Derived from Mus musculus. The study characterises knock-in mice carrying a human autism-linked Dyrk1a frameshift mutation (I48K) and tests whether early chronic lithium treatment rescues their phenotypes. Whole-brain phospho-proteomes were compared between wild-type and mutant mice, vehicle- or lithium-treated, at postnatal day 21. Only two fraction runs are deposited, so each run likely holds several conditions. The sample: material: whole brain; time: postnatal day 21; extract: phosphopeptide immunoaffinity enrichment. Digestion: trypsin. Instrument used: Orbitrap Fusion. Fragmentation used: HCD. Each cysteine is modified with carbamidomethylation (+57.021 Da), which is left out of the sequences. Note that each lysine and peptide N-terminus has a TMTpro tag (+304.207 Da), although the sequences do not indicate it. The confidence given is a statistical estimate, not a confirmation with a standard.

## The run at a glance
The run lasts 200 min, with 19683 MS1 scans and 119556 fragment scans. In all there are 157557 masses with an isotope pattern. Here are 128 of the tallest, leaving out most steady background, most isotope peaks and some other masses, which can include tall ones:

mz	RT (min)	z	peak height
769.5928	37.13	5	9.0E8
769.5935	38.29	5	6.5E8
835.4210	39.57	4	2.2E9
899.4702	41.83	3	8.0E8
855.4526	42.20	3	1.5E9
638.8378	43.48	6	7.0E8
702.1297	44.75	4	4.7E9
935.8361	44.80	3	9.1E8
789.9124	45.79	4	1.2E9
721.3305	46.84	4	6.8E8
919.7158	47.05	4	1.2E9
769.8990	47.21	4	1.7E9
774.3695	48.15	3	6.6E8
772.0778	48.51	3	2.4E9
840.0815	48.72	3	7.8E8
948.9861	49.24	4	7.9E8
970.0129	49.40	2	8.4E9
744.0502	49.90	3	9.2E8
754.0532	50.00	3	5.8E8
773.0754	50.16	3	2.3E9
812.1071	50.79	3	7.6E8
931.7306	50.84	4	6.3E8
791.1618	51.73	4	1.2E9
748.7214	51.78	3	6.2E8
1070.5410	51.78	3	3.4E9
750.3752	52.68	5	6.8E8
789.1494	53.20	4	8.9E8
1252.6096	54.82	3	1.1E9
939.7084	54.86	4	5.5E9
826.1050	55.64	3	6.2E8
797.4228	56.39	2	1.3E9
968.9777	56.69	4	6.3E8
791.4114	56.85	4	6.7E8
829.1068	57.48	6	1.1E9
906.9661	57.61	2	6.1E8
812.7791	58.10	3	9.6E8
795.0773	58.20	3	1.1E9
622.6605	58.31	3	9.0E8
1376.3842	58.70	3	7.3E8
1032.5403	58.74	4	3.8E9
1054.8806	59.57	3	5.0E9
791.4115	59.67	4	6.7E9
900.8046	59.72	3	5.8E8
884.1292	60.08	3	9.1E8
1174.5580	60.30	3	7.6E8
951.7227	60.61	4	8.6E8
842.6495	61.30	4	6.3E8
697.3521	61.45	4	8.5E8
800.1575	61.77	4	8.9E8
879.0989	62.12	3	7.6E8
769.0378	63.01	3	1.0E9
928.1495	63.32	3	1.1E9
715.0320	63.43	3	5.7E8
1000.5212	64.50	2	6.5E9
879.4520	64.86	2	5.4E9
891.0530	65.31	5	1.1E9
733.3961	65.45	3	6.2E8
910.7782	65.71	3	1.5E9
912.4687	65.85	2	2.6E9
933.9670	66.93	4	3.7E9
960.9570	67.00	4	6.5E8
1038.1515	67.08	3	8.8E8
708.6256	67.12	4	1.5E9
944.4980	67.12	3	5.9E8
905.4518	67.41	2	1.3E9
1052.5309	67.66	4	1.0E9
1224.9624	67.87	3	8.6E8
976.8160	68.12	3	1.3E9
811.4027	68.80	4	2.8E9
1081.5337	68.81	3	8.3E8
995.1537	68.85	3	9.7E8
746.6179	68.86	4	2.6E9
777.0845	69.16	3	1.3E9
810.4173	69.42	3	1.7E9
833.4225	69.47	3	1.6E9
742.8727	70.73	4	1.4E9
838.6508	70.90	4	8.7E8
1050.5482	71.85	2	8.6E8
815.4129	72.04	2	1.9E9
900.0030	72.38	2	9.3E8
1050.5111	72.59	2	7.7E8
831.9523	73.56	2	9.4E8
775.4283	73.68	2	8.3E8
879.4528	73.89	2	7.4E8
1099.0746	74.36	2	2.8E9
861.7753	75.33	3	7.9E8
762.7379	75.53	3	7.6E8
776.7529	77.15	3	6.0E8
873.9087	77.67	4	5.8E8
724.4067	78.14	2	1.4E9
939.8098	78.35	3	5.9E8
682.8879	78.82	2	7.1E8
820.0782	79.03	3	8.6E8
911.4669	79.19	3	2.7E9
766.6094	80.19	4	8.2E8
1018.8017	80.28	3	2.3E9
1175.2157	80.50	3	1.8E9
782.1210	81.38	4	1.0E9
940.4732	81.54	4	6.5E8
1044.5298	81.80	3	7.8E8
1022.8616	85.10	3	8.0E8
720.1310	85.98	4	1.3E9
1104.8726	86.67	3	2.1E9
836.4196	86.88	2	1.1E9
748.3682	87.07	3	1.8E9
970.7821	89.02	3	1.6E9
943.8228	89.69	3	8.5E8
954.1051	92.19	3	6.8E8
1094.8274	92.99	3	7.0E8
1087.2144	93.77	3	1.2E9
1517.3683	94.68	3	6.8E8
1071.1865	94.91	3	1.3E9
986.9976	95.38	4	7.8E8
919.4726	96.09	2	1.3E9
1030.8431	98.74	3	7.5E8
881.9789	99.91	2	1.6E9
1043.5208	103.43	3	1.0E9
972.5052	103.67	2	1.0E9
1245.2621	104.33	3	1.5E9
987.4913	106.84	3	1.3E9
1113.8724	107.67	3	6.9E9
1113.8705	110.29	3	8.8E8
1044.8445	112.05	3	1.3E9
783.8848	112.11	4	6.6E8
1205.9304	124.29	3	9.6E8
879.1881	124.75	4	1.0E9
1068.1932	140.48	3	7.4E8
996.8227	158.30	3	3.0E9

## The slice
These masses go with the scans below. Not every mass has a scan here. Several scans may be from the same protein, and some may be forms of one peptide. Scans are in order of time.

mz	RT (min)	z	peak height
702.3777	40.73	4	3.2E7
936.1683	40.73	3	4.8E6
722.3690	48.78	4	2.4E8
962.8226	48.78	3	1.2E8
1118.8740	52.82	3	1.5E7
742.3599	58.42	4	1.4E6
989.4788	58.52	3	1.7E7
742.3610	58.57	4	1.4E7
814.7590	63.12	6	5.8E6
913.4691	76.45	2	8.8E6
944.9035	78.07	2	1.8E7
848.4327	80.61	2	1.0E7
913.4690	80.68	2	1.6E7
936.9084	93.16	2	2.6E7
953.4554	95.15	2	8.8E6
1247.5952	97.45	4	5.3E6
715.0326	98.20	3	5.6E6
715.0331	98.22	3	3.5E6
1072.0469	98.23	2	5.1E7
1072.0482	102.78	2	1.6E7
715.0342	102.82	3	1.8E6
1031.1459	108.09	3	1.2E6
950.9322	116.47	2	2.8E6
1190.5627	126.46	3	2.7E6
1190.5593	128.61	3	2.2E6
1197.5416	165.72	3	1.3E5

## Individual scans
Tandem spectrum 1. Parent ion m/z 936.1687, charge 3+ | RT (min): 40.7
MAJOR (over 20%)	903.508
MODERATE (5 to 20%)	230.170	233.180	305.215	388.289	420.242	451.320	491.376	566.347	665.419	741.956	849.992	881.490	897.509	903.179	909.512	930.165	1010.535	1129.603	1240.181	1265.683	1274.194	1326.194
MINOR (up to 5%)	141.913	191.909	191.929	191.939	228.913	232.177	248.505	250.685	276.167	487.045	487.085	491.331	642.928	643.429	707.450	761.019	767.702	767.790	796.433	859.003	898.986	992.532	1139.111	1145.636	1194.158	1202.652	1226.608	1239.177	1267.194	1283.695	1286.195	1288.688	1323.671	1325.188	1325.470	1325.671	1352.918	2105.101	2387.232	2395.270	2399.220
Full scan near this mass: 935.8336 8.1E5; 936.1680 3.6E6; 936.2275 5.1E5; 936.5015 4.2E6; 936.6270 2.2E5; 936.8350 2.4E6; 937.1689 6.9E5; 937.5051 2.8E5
Fragment ions:
451.320	y1 +K
566.347	y2 +D
665.419	y3 +V
881.490	y5 +SE
1010.535	y6 +E
1226.608	y8 +TD
420.242	b1 +D
642.928	b3^2 +KK
707.450	b4^2 +E
898.986	b7^2 +S[+79.9663]TD
992.532	y6-H2O
741.956	b5-H3PO4^2
849.992	b7-H3PO4^2
1129.603	b12-H3PO4^2
903.508	precursor-H3PO4^3
930.165	precursor-H2O^3
305.215	tag ion
643.429	b3^2+i
Putative peptide: DKKES[+79.9663]TDESEVDK, 0.99
Protein: Leucine-rich repeat-containing protein 7 (Lrrc7, Q80TE7)

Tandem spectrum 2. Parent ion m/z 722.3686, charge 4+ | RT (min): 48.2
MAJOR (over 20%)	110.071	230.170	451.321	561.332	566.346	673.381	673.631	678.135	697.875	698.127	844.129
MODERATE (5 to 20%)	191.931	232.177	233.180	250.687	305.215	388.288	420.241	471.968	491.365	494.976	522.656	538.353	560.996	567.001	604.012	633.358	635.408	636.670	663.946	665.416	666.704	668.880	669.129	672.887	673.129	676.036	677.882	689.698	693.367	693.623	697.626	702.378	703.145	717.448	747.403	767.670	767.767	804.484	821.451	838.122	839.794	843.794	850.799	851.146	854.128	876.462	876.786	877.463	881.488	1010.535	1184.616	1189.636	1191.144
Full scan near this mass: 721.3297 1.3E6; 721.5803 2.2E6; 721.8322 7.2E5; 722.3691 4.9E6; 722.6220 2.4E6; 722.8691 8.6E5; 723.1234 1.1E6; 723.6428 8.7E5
Compared with scan 1, this peptide measures about 79.96 Da heavier. Recurring here: that scan's b1, y1, y2, y3, y5 and y6.
Fragment ions:
451.321	y1 +K
566.346	y2 +D
665.416	y3 +V
881.488	y5 +SE
1010.535	y6 +E
420.241	b1 +D
471.968	b4^3 +KKE
697.875	precursor-H3PO4^4
305.215	tag ion
698.127	precursor-H3PO4^4+i
Putative peptide: DKKES[+79.9663]T[+79.9663]DESEVDK, 0.90; or DKKES[+79.9663]TDES[+79.9663]EVDK, 0.05
Protein: Leucine-rich repeat-containing protein 7 (Lrrc7, Q80TE7)

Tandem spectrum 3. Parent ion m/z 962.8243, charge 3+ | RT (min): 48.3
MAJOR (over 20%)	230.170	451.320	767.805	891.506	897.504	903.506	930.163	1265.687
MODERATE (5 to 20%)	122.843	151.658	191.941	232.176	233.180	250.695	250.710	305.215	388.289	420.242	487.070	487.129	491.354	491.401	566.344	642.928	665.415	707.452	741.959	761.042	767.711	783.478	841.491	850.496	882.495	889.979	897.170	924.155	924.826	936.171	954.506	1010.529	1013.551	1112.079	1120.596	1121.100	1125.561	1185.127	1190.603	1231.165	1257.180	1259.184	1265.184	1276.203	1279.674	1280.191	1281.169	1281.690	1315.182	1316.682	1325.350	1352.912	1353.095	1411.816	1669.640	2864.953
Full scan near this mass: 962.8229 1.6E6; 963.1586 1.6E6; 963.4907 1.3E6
The same neutral mass as scan 2, at another charge and at about the same time. Recurring here: scan 2's b1, y1, y2, y3 and y6.
Fragment ions:
451.320	y1 +K
566.344	y2 +D
665.415	y3 +V
1010.529	y6 +ESE
1125.561	y7 +D
420.242	b1 +D
642.928	b3^2 +KK
707.452	b4^2 +E
1185.127	y12-H3PO4^2
741.959	b5-H3PO4^2
889.979	b7-H3PO4^2
954.506	b8-H3PO4^2
1112.079	b11-H3PO4^2
930.163	precursor-H3PO4^3
305.215	tag ion
Putative peptide: DKKES[+79.9663]T[+79.9663]DESEVDK, 0.99
Protein: Leucine-rich repeat-containing protein 7 (Lrrc7, Q80TE7)

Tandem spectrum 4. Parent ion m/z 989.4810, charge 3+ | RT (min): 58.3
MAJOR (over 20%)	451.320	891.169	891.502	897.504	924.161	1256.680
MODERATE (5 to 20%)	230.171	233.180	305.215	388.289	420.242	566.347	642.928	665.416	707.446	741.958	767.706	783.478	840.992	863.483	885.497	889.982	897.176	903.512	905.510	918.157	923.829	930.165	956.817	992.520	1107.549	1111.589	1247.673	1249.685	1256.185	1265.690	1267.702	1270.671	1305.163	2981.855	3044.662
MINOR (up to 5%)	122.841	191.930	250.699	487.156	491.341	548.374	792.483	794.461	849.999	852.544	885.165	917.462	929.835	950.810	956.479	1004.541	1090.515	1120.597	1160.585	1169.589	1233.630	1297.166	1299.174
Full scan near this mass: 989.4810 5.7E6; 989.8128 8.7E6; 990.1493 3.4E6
Relative to scan 3, the neutral mass is about 79.97 Da heavier. Shared peaks include that scan's b1, b3^2, b4^2, y1, y2 and y3.
Fragment ions:
451.320	y1 +K
566.347	y2 +D
665.416	y3 +V
794.461	y4 +E
420.242	b1 +D
852.544	b2 +K
642.928	b3^2 +K
707.446	b4^2 +E
863.483	y5-H3PO4
992.520	y6-H3PO4
1107.549	y7-H3PO4
741.958	b5-H3PO4^2
889.982	b7-H3PO4^2
956.817	precursor-H3PO4^3
305.215	tag ion
Putative peptide: DKKES[+79.9663]T[+79.9663]DES[+79.9663]EVDK, 0.99
Protein: Leucine-rich repeat-containing protein 7 (Lrrc7, Q80TE7)

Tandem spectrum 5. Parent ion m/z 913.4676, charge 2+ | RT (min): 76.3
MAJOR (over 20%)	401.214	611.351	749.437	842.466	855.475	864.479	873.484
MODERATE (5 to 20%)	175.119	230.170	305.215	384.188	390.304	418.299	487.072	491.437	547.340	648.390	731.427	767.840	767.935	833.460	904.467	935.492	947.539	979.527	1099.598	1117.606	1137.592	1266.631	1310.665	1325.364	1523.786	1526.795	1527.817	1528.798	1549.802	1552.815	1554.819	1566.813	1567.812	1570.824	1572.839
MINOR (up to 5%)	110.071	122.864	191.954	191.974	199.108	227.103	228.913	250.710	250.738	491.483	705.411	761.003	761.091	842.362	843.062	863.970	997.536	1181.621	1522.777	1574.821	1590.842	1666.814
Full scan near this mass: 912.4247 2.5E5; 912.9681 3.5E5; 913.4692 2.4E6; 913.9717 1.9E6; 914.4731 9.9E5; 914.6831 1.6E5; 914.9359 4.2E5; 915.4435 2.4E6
Fragment ions:
175.119	y1 +R
401.214	y3 +PE
611.351	y5 +PL
418.299	b1 +L
547.340	b2 +E
648.390	b3 +T
749.437	b4 +T
947.539	b6 +PT
1522.777	b11
384.188	y3-NH3
979.527	y9-H3PO4
1181.621	y11-H3PO4
1310.665	y12-H3PO4
731.427	b4-H2O
1117.606	b8-H3PO4
390.304	a1
864.479	precursor-H3PO4^2
904.467	precursor-H2O^2
199.108	int. TP
227.103	int. PE
305.215	tag ion
Putative peptide: LETTPTTS[+79.9663]PLPER, 0.95
Protein: Leucine-rich repeat-containing protein 7 (Lrrc7, Q80TE7)

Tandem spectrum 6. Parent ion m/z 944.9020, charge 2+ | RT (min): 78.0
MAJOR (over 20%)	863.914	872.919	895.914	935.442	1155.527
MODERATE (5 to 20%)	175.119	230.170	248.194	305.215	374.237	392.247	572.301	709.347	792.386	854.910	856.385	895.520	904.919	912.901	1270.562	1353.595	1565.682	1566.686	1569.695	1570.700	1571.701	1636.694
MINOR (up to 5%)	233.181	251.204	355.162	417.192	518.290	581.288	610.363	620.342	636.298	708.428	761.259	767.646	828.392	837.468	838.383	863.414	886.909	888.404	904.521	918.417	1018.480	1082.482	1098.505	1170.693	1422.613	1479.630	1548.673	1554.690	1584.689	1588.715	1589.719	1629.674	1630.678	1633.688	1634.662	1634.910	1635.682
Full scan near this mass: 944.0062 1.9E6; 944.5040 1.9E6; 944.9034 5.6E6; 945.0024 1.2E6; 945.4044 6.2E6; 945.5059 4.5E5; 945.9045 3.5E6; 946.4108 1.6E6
Fragment ions:
175.119	y1 +R
581.288	y4 +FCV
709.347	y5 +Q
838.383	y6 +E
935.442	y7 +P
1098.505	y8 +Y
1155.527	y9 +G
1270.562	y10 +D
417.192	y3-NH3
918.417	y7-NH3
1353.595	y11-CH4SO
636.298	b3-H3PO4
856.385	b5-H3PO4
1082.482	b7-H3PO4
895.914	precursor-H3PO4^2
912.901	precursor-CH4SO^2
355.162	int. PEQ
305.215	tag ion
Putative peptide: S[+79.9663]M[+15.9949]DGYPEQFCVR, 0.99
Protein: Leucine-rich repeat-containing protein 7 (Lrrc7, Q80TE7)

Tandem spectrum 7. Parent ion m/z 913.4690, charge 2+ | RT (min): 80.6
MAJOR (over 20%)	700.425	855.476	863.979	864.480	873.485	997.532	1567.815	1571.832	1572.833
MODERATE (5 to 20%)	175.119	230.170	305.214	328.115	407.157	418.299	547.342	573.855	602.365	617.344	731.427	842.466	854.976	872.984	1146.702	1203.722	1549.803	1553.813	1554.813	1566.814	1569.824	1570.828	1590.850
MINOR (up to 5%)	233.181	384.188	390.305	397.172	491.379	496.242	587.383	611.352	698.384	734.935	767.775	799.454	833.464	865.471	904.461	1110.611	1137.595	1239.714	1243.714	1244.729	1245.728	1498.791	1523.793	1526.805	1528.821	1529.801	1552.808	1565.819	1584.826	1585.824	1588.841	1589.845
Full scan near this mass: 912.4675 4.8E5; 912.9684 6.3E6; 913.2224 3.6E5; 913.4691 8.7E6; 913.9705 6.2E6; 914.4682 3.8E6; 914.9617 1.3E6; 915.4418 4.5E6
Same precursor as scan 5, but 4 min later. A modification may sit on another residue here, which would move the fragments between the two sites. Recurring here: that scan's b1, b2, y1 and y5.
Fragment ions:
175.119	y1 +R
611.352	y5
698.384	y6 +S
997.532	y9 +PTT
418.299	b1 +L
547.342	b2 +E
384.188	y3-NH3
731.427	b4-H3PO4
390.305	a1
864.480	precursor-H3PO4^2
904.461	precursor-H2O^2
305.214	tag ion
Putative peptide: LETT[+79.9663]PTTSPLPER, 0.80; or LET[+79.9663]TPTTSPLPER, 0.15
Protein: Leucine-rich repeat-containing protein 7 (Lrrc7, Q80TE7)

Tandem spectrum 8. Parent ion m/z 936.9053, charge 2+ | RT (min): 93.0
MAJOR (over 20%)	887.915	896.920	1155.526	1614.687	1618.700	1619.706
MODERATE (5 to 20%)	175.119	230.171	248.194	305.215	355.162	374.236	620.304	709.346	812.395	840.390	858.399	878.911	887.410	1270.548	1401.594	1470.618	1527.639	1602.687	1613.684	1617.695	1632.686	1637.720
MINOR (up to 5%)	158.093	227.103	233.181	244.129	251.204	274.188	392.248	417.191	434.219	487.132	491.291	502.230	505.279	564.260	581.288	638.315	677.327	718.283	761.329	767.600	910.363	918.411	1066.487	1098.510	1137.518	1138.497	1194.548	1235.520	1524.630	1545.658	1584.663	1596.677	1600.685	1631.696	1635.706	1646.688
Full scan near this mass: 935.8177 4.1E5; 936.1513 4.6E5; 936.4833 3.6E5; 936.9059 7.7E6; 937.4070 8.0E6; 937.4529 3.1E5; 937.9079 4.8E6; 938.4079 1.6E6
Compared with scan 6, the neutral mass is about 15.99 Da lighter. Shared peaks include that scan's y1, y4, y5, y8, y9 and y10.
Fragment ions:
175.119	y1 +R
274.188	y2 +V
434.219	y3 +C
581.288	y4 +F
709.346	y5 +Q
1098.510	y8 +YPE
1155.526	y9 +G
1270.548	y10 +D
1401.594	y11 +M
718.283	b3 +S[+79.9663]MD
158.093	y1-NH3
417.191	y3-NH3
564.260	y4-NH3
918.411	y7-NH3
1137.518	y9-H2O
1138.497	y9-NH3
505.279	b2-H3PO4
620.304	b3-H3PO4
677.327	b4-H3PO4
840.390	b5-H3PO4
1066.487	b7-H3PO4
1194.548	b8-H3PO4
887.915	precursor-H3PO4^2
227.103	int. PE
355.162	int. PEQ
502.230	int. PEQF
761.329	int. PEQFCV
305.215	tag ion
Putative peptide: S[+79.9663]MDGYPEQFCVR, 0.99
Protein: Leucine-rich repeat-containing protein 7 (Lrrc7, Q80TE7)

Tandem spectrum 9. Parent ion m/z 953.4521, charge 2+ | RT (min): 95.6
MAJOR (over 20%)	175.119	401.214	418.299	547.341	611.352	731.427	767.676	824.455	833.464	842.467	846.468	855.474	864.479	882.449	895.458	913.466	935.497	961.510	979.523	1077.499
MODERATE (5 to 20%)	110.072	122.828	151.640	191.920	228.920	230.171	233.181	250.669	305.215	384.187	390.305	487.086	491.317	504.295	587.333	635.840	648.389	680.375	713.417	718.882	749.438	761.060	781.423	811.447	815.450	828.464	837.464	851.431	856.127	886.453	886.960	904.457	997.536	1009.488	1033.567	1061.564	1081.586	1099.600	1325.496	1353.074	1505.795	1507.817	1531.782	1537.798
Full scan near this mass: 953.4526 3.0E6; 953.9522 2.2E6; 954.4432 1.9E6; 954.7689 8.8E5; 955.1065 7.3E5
Compared with scan 5, the neutral mass is about 79.97 Da heavier. The peaks in common include that scan's b1, b2, b3, y1, y3 and y5.
Fragment ions:
175.119	y1 +R
401.214	y3 +PE
611.352	y5 +PL
1077.499	y9
418.299	b1 +L
547.341	b2 +E
648.389	b3 +T
384.187	y3-NH3
680.375	y6-H3PO4
781.423	y7-H3PO4
979.523	y9-H3PO4
731.427	b4-H3PO4
1009.488	b6-H2O
390.305	a1
904.457	precursor-H3PO4^2
305.215	tag ion
Putative peptide: LETT[+79.9663]PTTS[+79.9663]PLPER, 0.98
Protein: Leucine-rich repeat-containing protein 7 (Lrrc7, Q80TE7)

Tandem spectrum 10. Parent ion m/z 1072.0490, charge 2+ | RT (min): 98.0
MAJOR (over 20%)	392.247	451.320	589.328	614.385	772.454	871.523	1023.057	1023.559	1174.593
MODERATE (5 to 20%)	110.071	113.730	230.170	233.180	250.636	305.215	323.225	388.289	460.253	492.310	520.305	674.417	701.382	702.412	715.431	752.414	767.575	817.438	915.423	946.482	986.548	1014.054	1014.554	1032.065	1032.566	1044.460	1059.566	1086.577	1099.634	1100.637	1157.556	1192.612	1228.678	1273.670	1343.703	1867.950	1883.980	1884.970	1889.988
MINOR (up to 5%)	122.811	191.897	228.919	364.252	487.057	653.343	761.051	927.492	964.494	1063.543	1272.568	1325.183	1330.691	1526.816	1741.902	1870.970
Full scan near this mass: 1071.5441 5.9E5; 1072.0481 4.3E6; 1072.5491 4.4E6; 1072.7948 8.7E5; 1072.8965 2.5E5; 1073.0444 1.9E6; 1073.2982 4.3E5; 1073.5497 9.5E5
Fragment ions:
451.320	y1 +K
614.385	y2 +Y
715.431	y3 +T
772.454	y4 +G
871.523	y5 +V
986.548	y6 +D
1099.634	y7 +I
1228.678	y8 +E
1343.703	y9 +D
392.247	b1 +S
520.305	b2 +Q
915.423	b5 +S[+79.9663]ID
1044.460	b6 +E
1272.568	b8 +ID
589.328	b3-H3PO4
702.412	b4-H3PO4
817.438	b5-H3PO4
946.482	b6-H3PO4
1059.566	b7-H3PO4
1174.593	b8-H3PO4
1273.670	b9-H3PO4
1330.691	b10-H3PO4
364.252	a1
492.310	a2
1023.057	precursor-H3PO4^2
305.215	tag ion
1023.559	precursor-H3PO4^2+i
1100.637	y7+i
Putative peptide: SQS[+79.9663]IDEIDVGTYK, 0.99
Protein: Leucine-rich repeat-containing protein 7 (Lrrc7, Q80TE7)

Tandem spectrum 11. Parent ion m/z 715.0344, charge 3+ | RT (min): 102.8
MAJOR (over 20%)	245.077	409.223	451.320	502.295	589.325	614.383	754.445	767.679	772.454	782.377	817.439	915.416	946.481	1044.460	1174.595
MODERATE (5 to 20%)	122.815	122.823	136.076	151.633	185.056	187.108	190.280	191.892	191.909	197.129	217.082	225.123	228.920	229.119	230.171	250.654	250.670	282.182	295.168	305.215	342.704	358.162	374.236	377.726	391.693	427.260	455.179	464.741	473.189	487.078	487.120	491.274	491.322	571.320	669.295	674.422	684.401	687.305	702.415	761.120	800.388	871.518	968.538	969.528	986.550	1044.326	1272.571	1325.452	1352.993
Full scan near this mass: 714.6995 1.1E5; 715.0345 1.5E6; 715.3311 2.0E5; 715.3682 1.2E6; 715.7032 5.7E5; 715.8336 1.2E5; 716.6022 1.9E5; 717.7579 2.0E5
Same neutral mass as scan 10, at another charge, but 5 min later. A modification may sit on another residue here, which would move the fragments between the two sites. Recurring here: scan 10's b5, b6, b8, y1, y2, y4, y5 and y6.
Fragment ions:
451.320	y1 +K
614.383	y2 +Y
772.454	y4 +GT
871.518	y5 +V
986.550	y6 +D
687.305	b3 +S[+79.9663]QS
800.388	b4 +I
915.416	b5 +D
1044.460	b6 +E
1272.571	b8 +ID
754.445	y4-H2O
377.726	y4-H2O^2
427.260	y5-H2O^2
968.538	y6-H2O
969.528	y6-NH3
502.295	b2-H3PO4
589.325	b3-H3PO4
669.295	b3-H2O
702.415	b4-H3PO4
782.377	b4-H2O
817.439	b5-H3PO4
946.481	b6-H3PO4
1174.595	b8-H3PO4
217.082	int. DE-CO
229.119	int. ID
245.077	int. DE
358.162	int. IDE
473.189	int. DEID
136.076	Imm-Y
305.215	tag ion
Putative peptide: S[+79.9663]QSIDEIDVGTYK, 0.99
Protein: Leucine-rich repeat-containing protein 7 (Lrrc7, Q80TE7)

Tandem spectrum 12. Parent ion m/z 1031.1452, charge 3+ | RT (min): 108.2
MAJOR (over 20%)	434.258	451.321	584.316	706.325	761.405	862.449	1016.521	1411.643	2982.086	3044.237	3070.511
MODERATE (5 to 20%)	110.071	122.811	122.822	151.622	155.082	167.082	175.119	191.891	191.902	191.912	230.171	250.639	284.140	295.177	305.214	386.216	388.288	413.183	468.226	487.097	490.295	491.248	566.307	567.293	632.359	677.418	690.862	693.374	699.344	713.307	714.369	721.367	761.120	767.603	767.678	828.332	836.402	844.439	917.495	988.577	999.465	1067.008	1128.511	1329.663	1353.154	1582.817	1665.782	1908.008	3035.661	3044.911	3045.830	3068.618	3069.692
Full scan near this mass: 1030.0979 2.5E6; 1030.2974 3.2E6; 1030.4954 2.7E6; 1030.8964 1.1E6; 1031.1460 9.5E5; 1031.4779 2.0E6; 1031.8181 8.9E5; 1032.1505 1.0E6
Fragment ions:
175.119	y1 +R
386.216	y3 +PN
584.316	y5 +PT
699.344	y6 +D
836.402	y7 +H
999.465	y8 +Y
1128.511	y9 +E
1411.643	y11 +PW
706.325	y11^2
434.258	b1 +E
632.359	b3 +PT
761.405	b4 +E
862.449	b5 +T
1016.521	b7 +PG
566.307	y5-H2O
567.293	y5-NH3
844.439	b5-H2O
1329.663	b10-H3PO4
1582.817	b13-H3PO4
1353.154	b22-H3PO4^2
155.082	int. PG
284.140	int. PW
413.183	int. PWE
713.307	int. PWEYH
828.332	int. PWEYHD
110.071	Imm-H
305.214	tag ion
Putative peptide: EPTETPGPFS[+79.9663]PGVPWEYHDPTPNR, 0.99
Protein: Leucine-rich repeat-containing protein 7 (Lrrc7, Q80TE7)

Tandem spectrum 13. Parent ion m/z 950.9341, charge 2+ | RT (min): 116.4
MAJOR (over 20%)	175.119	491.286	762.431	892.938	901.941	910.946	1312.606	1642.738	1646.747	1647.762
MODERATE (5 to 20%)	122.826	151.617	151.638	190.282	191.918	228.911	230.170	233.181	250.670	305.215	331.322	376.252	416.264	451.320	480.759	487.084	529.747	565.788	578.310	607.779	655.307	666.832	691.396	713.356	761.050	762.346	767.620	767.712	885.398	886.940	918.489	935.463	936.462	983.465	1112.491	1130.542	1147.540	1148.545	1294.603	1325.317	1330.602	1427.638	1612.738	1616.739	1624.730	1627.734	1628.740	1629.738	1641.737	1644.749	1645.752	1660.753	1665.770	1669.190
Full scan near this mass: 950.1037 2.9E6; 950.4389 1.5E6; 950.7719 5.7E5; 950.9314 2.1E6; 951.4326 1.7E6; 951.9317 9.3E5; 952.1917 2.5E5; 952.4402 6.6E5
Fragment ions:
175.119	y1 +R
655.307	y5
885.398	y7 +TE
376.252	b1 +A
578.310	b3 +DS
691.396	b4 +L
762.431	b5 +A
1112.491	y10-H3PO4
1312.606	y12-H3PO4
1427.638	y13-H3PO4
918.489	b7-H3PO4
901.941	precursor-H3PO4^2
305.215	tag ion
Putative peptide: ADSLASS[+79.9663]TEMAMFR, 0.80; or ADSLAS[+79.9663]STEMAMFR, 0.20
Protein: Leucine-rich repeat-containing protein 7 (Lrrc7, Q80TE7)

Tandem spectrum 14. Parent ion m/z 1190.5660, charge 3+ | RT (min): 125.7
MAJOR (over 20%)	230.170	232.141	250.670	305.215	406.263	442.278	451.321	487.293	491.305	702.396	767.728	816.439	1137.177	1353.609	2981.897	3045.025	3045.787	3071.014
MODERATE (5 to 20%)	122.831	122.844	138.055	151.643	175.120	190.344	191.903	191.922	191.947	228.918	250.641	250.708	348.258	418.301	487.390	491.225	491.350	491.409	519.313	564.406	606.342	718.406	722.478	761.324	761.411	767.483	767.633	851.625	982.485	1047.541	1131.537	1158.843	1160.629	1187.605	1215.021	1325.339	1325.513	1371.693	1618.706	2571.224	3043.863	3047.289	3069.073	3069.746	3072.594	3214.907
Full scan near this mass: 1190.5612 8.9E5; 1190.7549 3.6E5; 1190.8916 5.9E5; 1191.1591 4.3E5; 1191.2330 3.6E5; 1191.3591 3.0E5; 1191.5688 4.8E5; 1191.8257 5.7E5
Fragment ions:
175.120	y1 +R
232.141	y2 +G
442.278	y4 +PL
702.396	y6 +PY
816.439	y7 +N
1187.605	y10 +GQW
1371.693	y12 +PS
406.263	b1 +T
718.406	b4 +PSQ
1047.541	b7 +QSN
1160.629	b8 +I
761.324	y13-NH3^2
1353.609	y24-NH3^2
305.215	tag ion
Putative peptide: TPSQQSNILDNGQEDVS[+79.9663]PSGQWNPYPLGR as its M+1 isotope, 0.50; or TPSQQSNILDN[+0.9840]GQEDVS[+79.9663]PSGQWNPYPLGR, 0.35; or anything else, 0.15
Protein: Leucine-rich repeat-containing protein 7 (Lrrc7, Q80TE7)

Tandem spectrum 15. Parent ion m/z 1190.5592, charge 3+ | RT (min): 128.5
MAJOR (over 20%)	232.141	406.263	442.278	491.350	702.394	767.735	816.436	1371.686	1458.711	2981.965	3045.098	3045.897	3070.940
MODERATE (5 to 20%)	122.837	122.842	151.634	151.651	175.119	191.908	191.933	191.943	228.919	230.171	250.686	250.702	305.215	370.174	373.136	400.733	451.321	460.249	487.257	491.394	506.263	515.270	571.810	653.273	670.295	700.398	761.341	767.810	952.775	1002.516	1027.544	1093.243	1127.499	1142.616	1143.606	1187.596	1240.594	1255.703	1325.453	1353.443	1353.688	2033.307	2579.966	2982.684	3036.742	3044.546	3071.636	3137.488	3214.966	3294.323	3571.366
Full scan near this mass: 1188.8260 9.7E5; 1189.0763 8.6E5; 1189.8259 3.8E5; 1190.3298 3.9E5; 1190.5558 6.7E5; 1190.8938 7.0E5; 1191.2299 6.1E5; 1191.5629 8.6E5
Fragment ions:
175.119	y1 +R
232.141	y2 +G
442.278	y4 +PL
702.394	y6 +PY
816.436	y7 +N
1002.516	y8 +W
1187.596	y10 +GQ
1371.686	y12 +PS
1458.711	y13 +S
406.263	b1 +T
1127.499	b7
1240.594	b8 +I
700.398	b4-H3PO4
1142.616	b8-H3PO4
1255.703	b9-H3PO4
370.174	int. PSGQ
373.136	int. QED
670.295	int. PSGQWN
305.215	tag ion
Putative peptide: TPS[+79.9663]QQSNILDN[+0.9840]GQEDVSPSGQWNPYPLGR, 0.30; or TPSQQS[+79.9663]NILDNGQEDVSPSGQWNPYPLGR as its M+1 isotope, 0.30; or TPS[+79.9663]QQSNILDNGQEDVSPSGQWNPYPLGR as its M+1 isotope, 0.25; or anything else, 0.15
Protein: Leucine-rich repeat-containing protein 7 (Lrrc7, Q80TE7)

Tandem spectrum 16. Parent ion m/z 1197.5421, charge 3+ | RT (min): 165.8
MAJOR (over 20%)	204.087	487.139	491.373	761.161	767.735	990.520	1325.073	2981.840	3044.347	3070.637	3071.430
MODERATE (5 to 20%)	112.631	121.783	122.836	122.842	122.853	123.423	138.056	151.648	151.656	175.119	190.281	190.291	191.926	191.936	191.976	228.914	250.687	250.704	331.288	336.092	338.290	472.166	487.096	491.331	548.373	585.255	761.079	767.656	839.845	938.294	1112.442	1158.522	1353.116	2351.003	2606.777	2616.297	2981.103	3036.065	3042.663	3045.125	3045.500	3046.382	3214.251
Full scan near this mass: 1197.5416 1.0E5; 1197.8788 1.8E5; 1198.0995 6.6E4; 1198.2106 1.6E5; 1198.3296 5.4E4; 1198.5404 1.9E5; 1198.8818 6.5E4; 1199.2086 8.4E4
Fragment ions: no ion series assigned
Putative peptide: unidentified

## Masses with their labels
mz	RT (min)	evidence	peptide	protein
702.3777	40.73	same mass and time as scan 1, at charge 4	DKKES[+79.9663]TDESEVDK	Lrrc7
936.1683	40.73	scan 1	DKKES[+79.9663]TDESEVDK	Lrrc7
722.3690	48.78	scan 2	DKKES[+79.9663]T[+79.9663]DESEVDK (site uncertain)	Lrrc7
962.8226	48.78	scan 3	DKKES[+79.9663]T[+79.9663]DESEVDK	Lrrc7
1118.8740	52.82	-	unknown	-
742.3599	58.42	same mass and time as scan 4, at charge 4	DKKES[+79.9663]T[+79.9663]DES[+79.9663]EVDK	Lrrc7
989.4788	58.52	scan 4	DKKES[+79.9663]T[+79.9663]DES[+79.9663]EVDK	Lrrc7
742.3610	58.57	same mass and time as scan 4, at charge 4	DKKES[+79.9663]T[+79.9663]DES[+79.9663]EVDK	Lrrc7
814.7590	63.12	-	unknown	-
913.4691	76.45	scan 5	LETTPTTS[+79.9663]PLPER	Lrrc7
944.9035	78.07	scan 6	S[+79.9663]M[+15.9949]DGYPEQFCVR	Lrrc7
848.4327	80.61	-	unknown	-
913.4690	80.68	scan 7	LETT[+79.9663]PTTSPLPER (site uncertain)	Lrrc7
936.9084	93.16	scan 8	S[+79.9663]MDGYPEQFCVR	Lrrc7
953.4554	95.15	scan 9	LETT[+79.9663]PTTS[+79.9663]PLPER	Lrrc7
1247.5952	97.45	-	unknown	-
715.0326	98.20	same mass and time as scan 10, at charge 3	SQS[+79.9663]IDEIDVGTYK	Lrrc7
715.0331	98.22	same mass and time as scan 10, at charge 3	SQS[+79.9663]IDEIDVGTYK	Lrrc7
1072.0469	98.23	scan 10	SQS[+79.9663]IDEIDVGTYK	Lrrc7
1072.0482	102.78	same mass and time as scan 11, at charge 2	S[+79.9663]QSIDEIDVGTYK	Lrrc7
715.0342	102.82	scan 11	S[+79.9663]QSIDEIDVGTYK	Lrrc7
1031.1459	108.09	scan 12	EPTETPGPFS[+79.9663]PGVPWEYHDPTPNR	Lrrc7
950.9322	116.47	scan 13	ADSLASS[+79.9663]TEMAMFR (site uncertain)	Lrrc7
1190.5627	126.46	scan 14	TPSQQSNILDNGQEDVS[+79.9663]PSGQWNPYPLGR as its M+1 isotope (uncertain)	Lrrc7
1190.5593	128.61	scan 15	TPS[+79.9663]QQSNILDN[+0.9840]GQEDVSPSGQWNPYPLGR (modification uncertain)	Lrrc7
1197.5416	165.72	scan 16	unknown	-

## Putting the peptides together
- Scans 1, 2, 3, 4, 5, 6, 7, 8, 9, 10, 11, 12, 13, 14 and 15: 7 peptides of Leucine-rich repeat-containing protein 7 (Lrrc7, Q80TE7). These scans cover residues 662-674, 862-874, 880-903, 947-959, 1116-1129, 1286-1314 and 1392-1403 of its 1490 residues.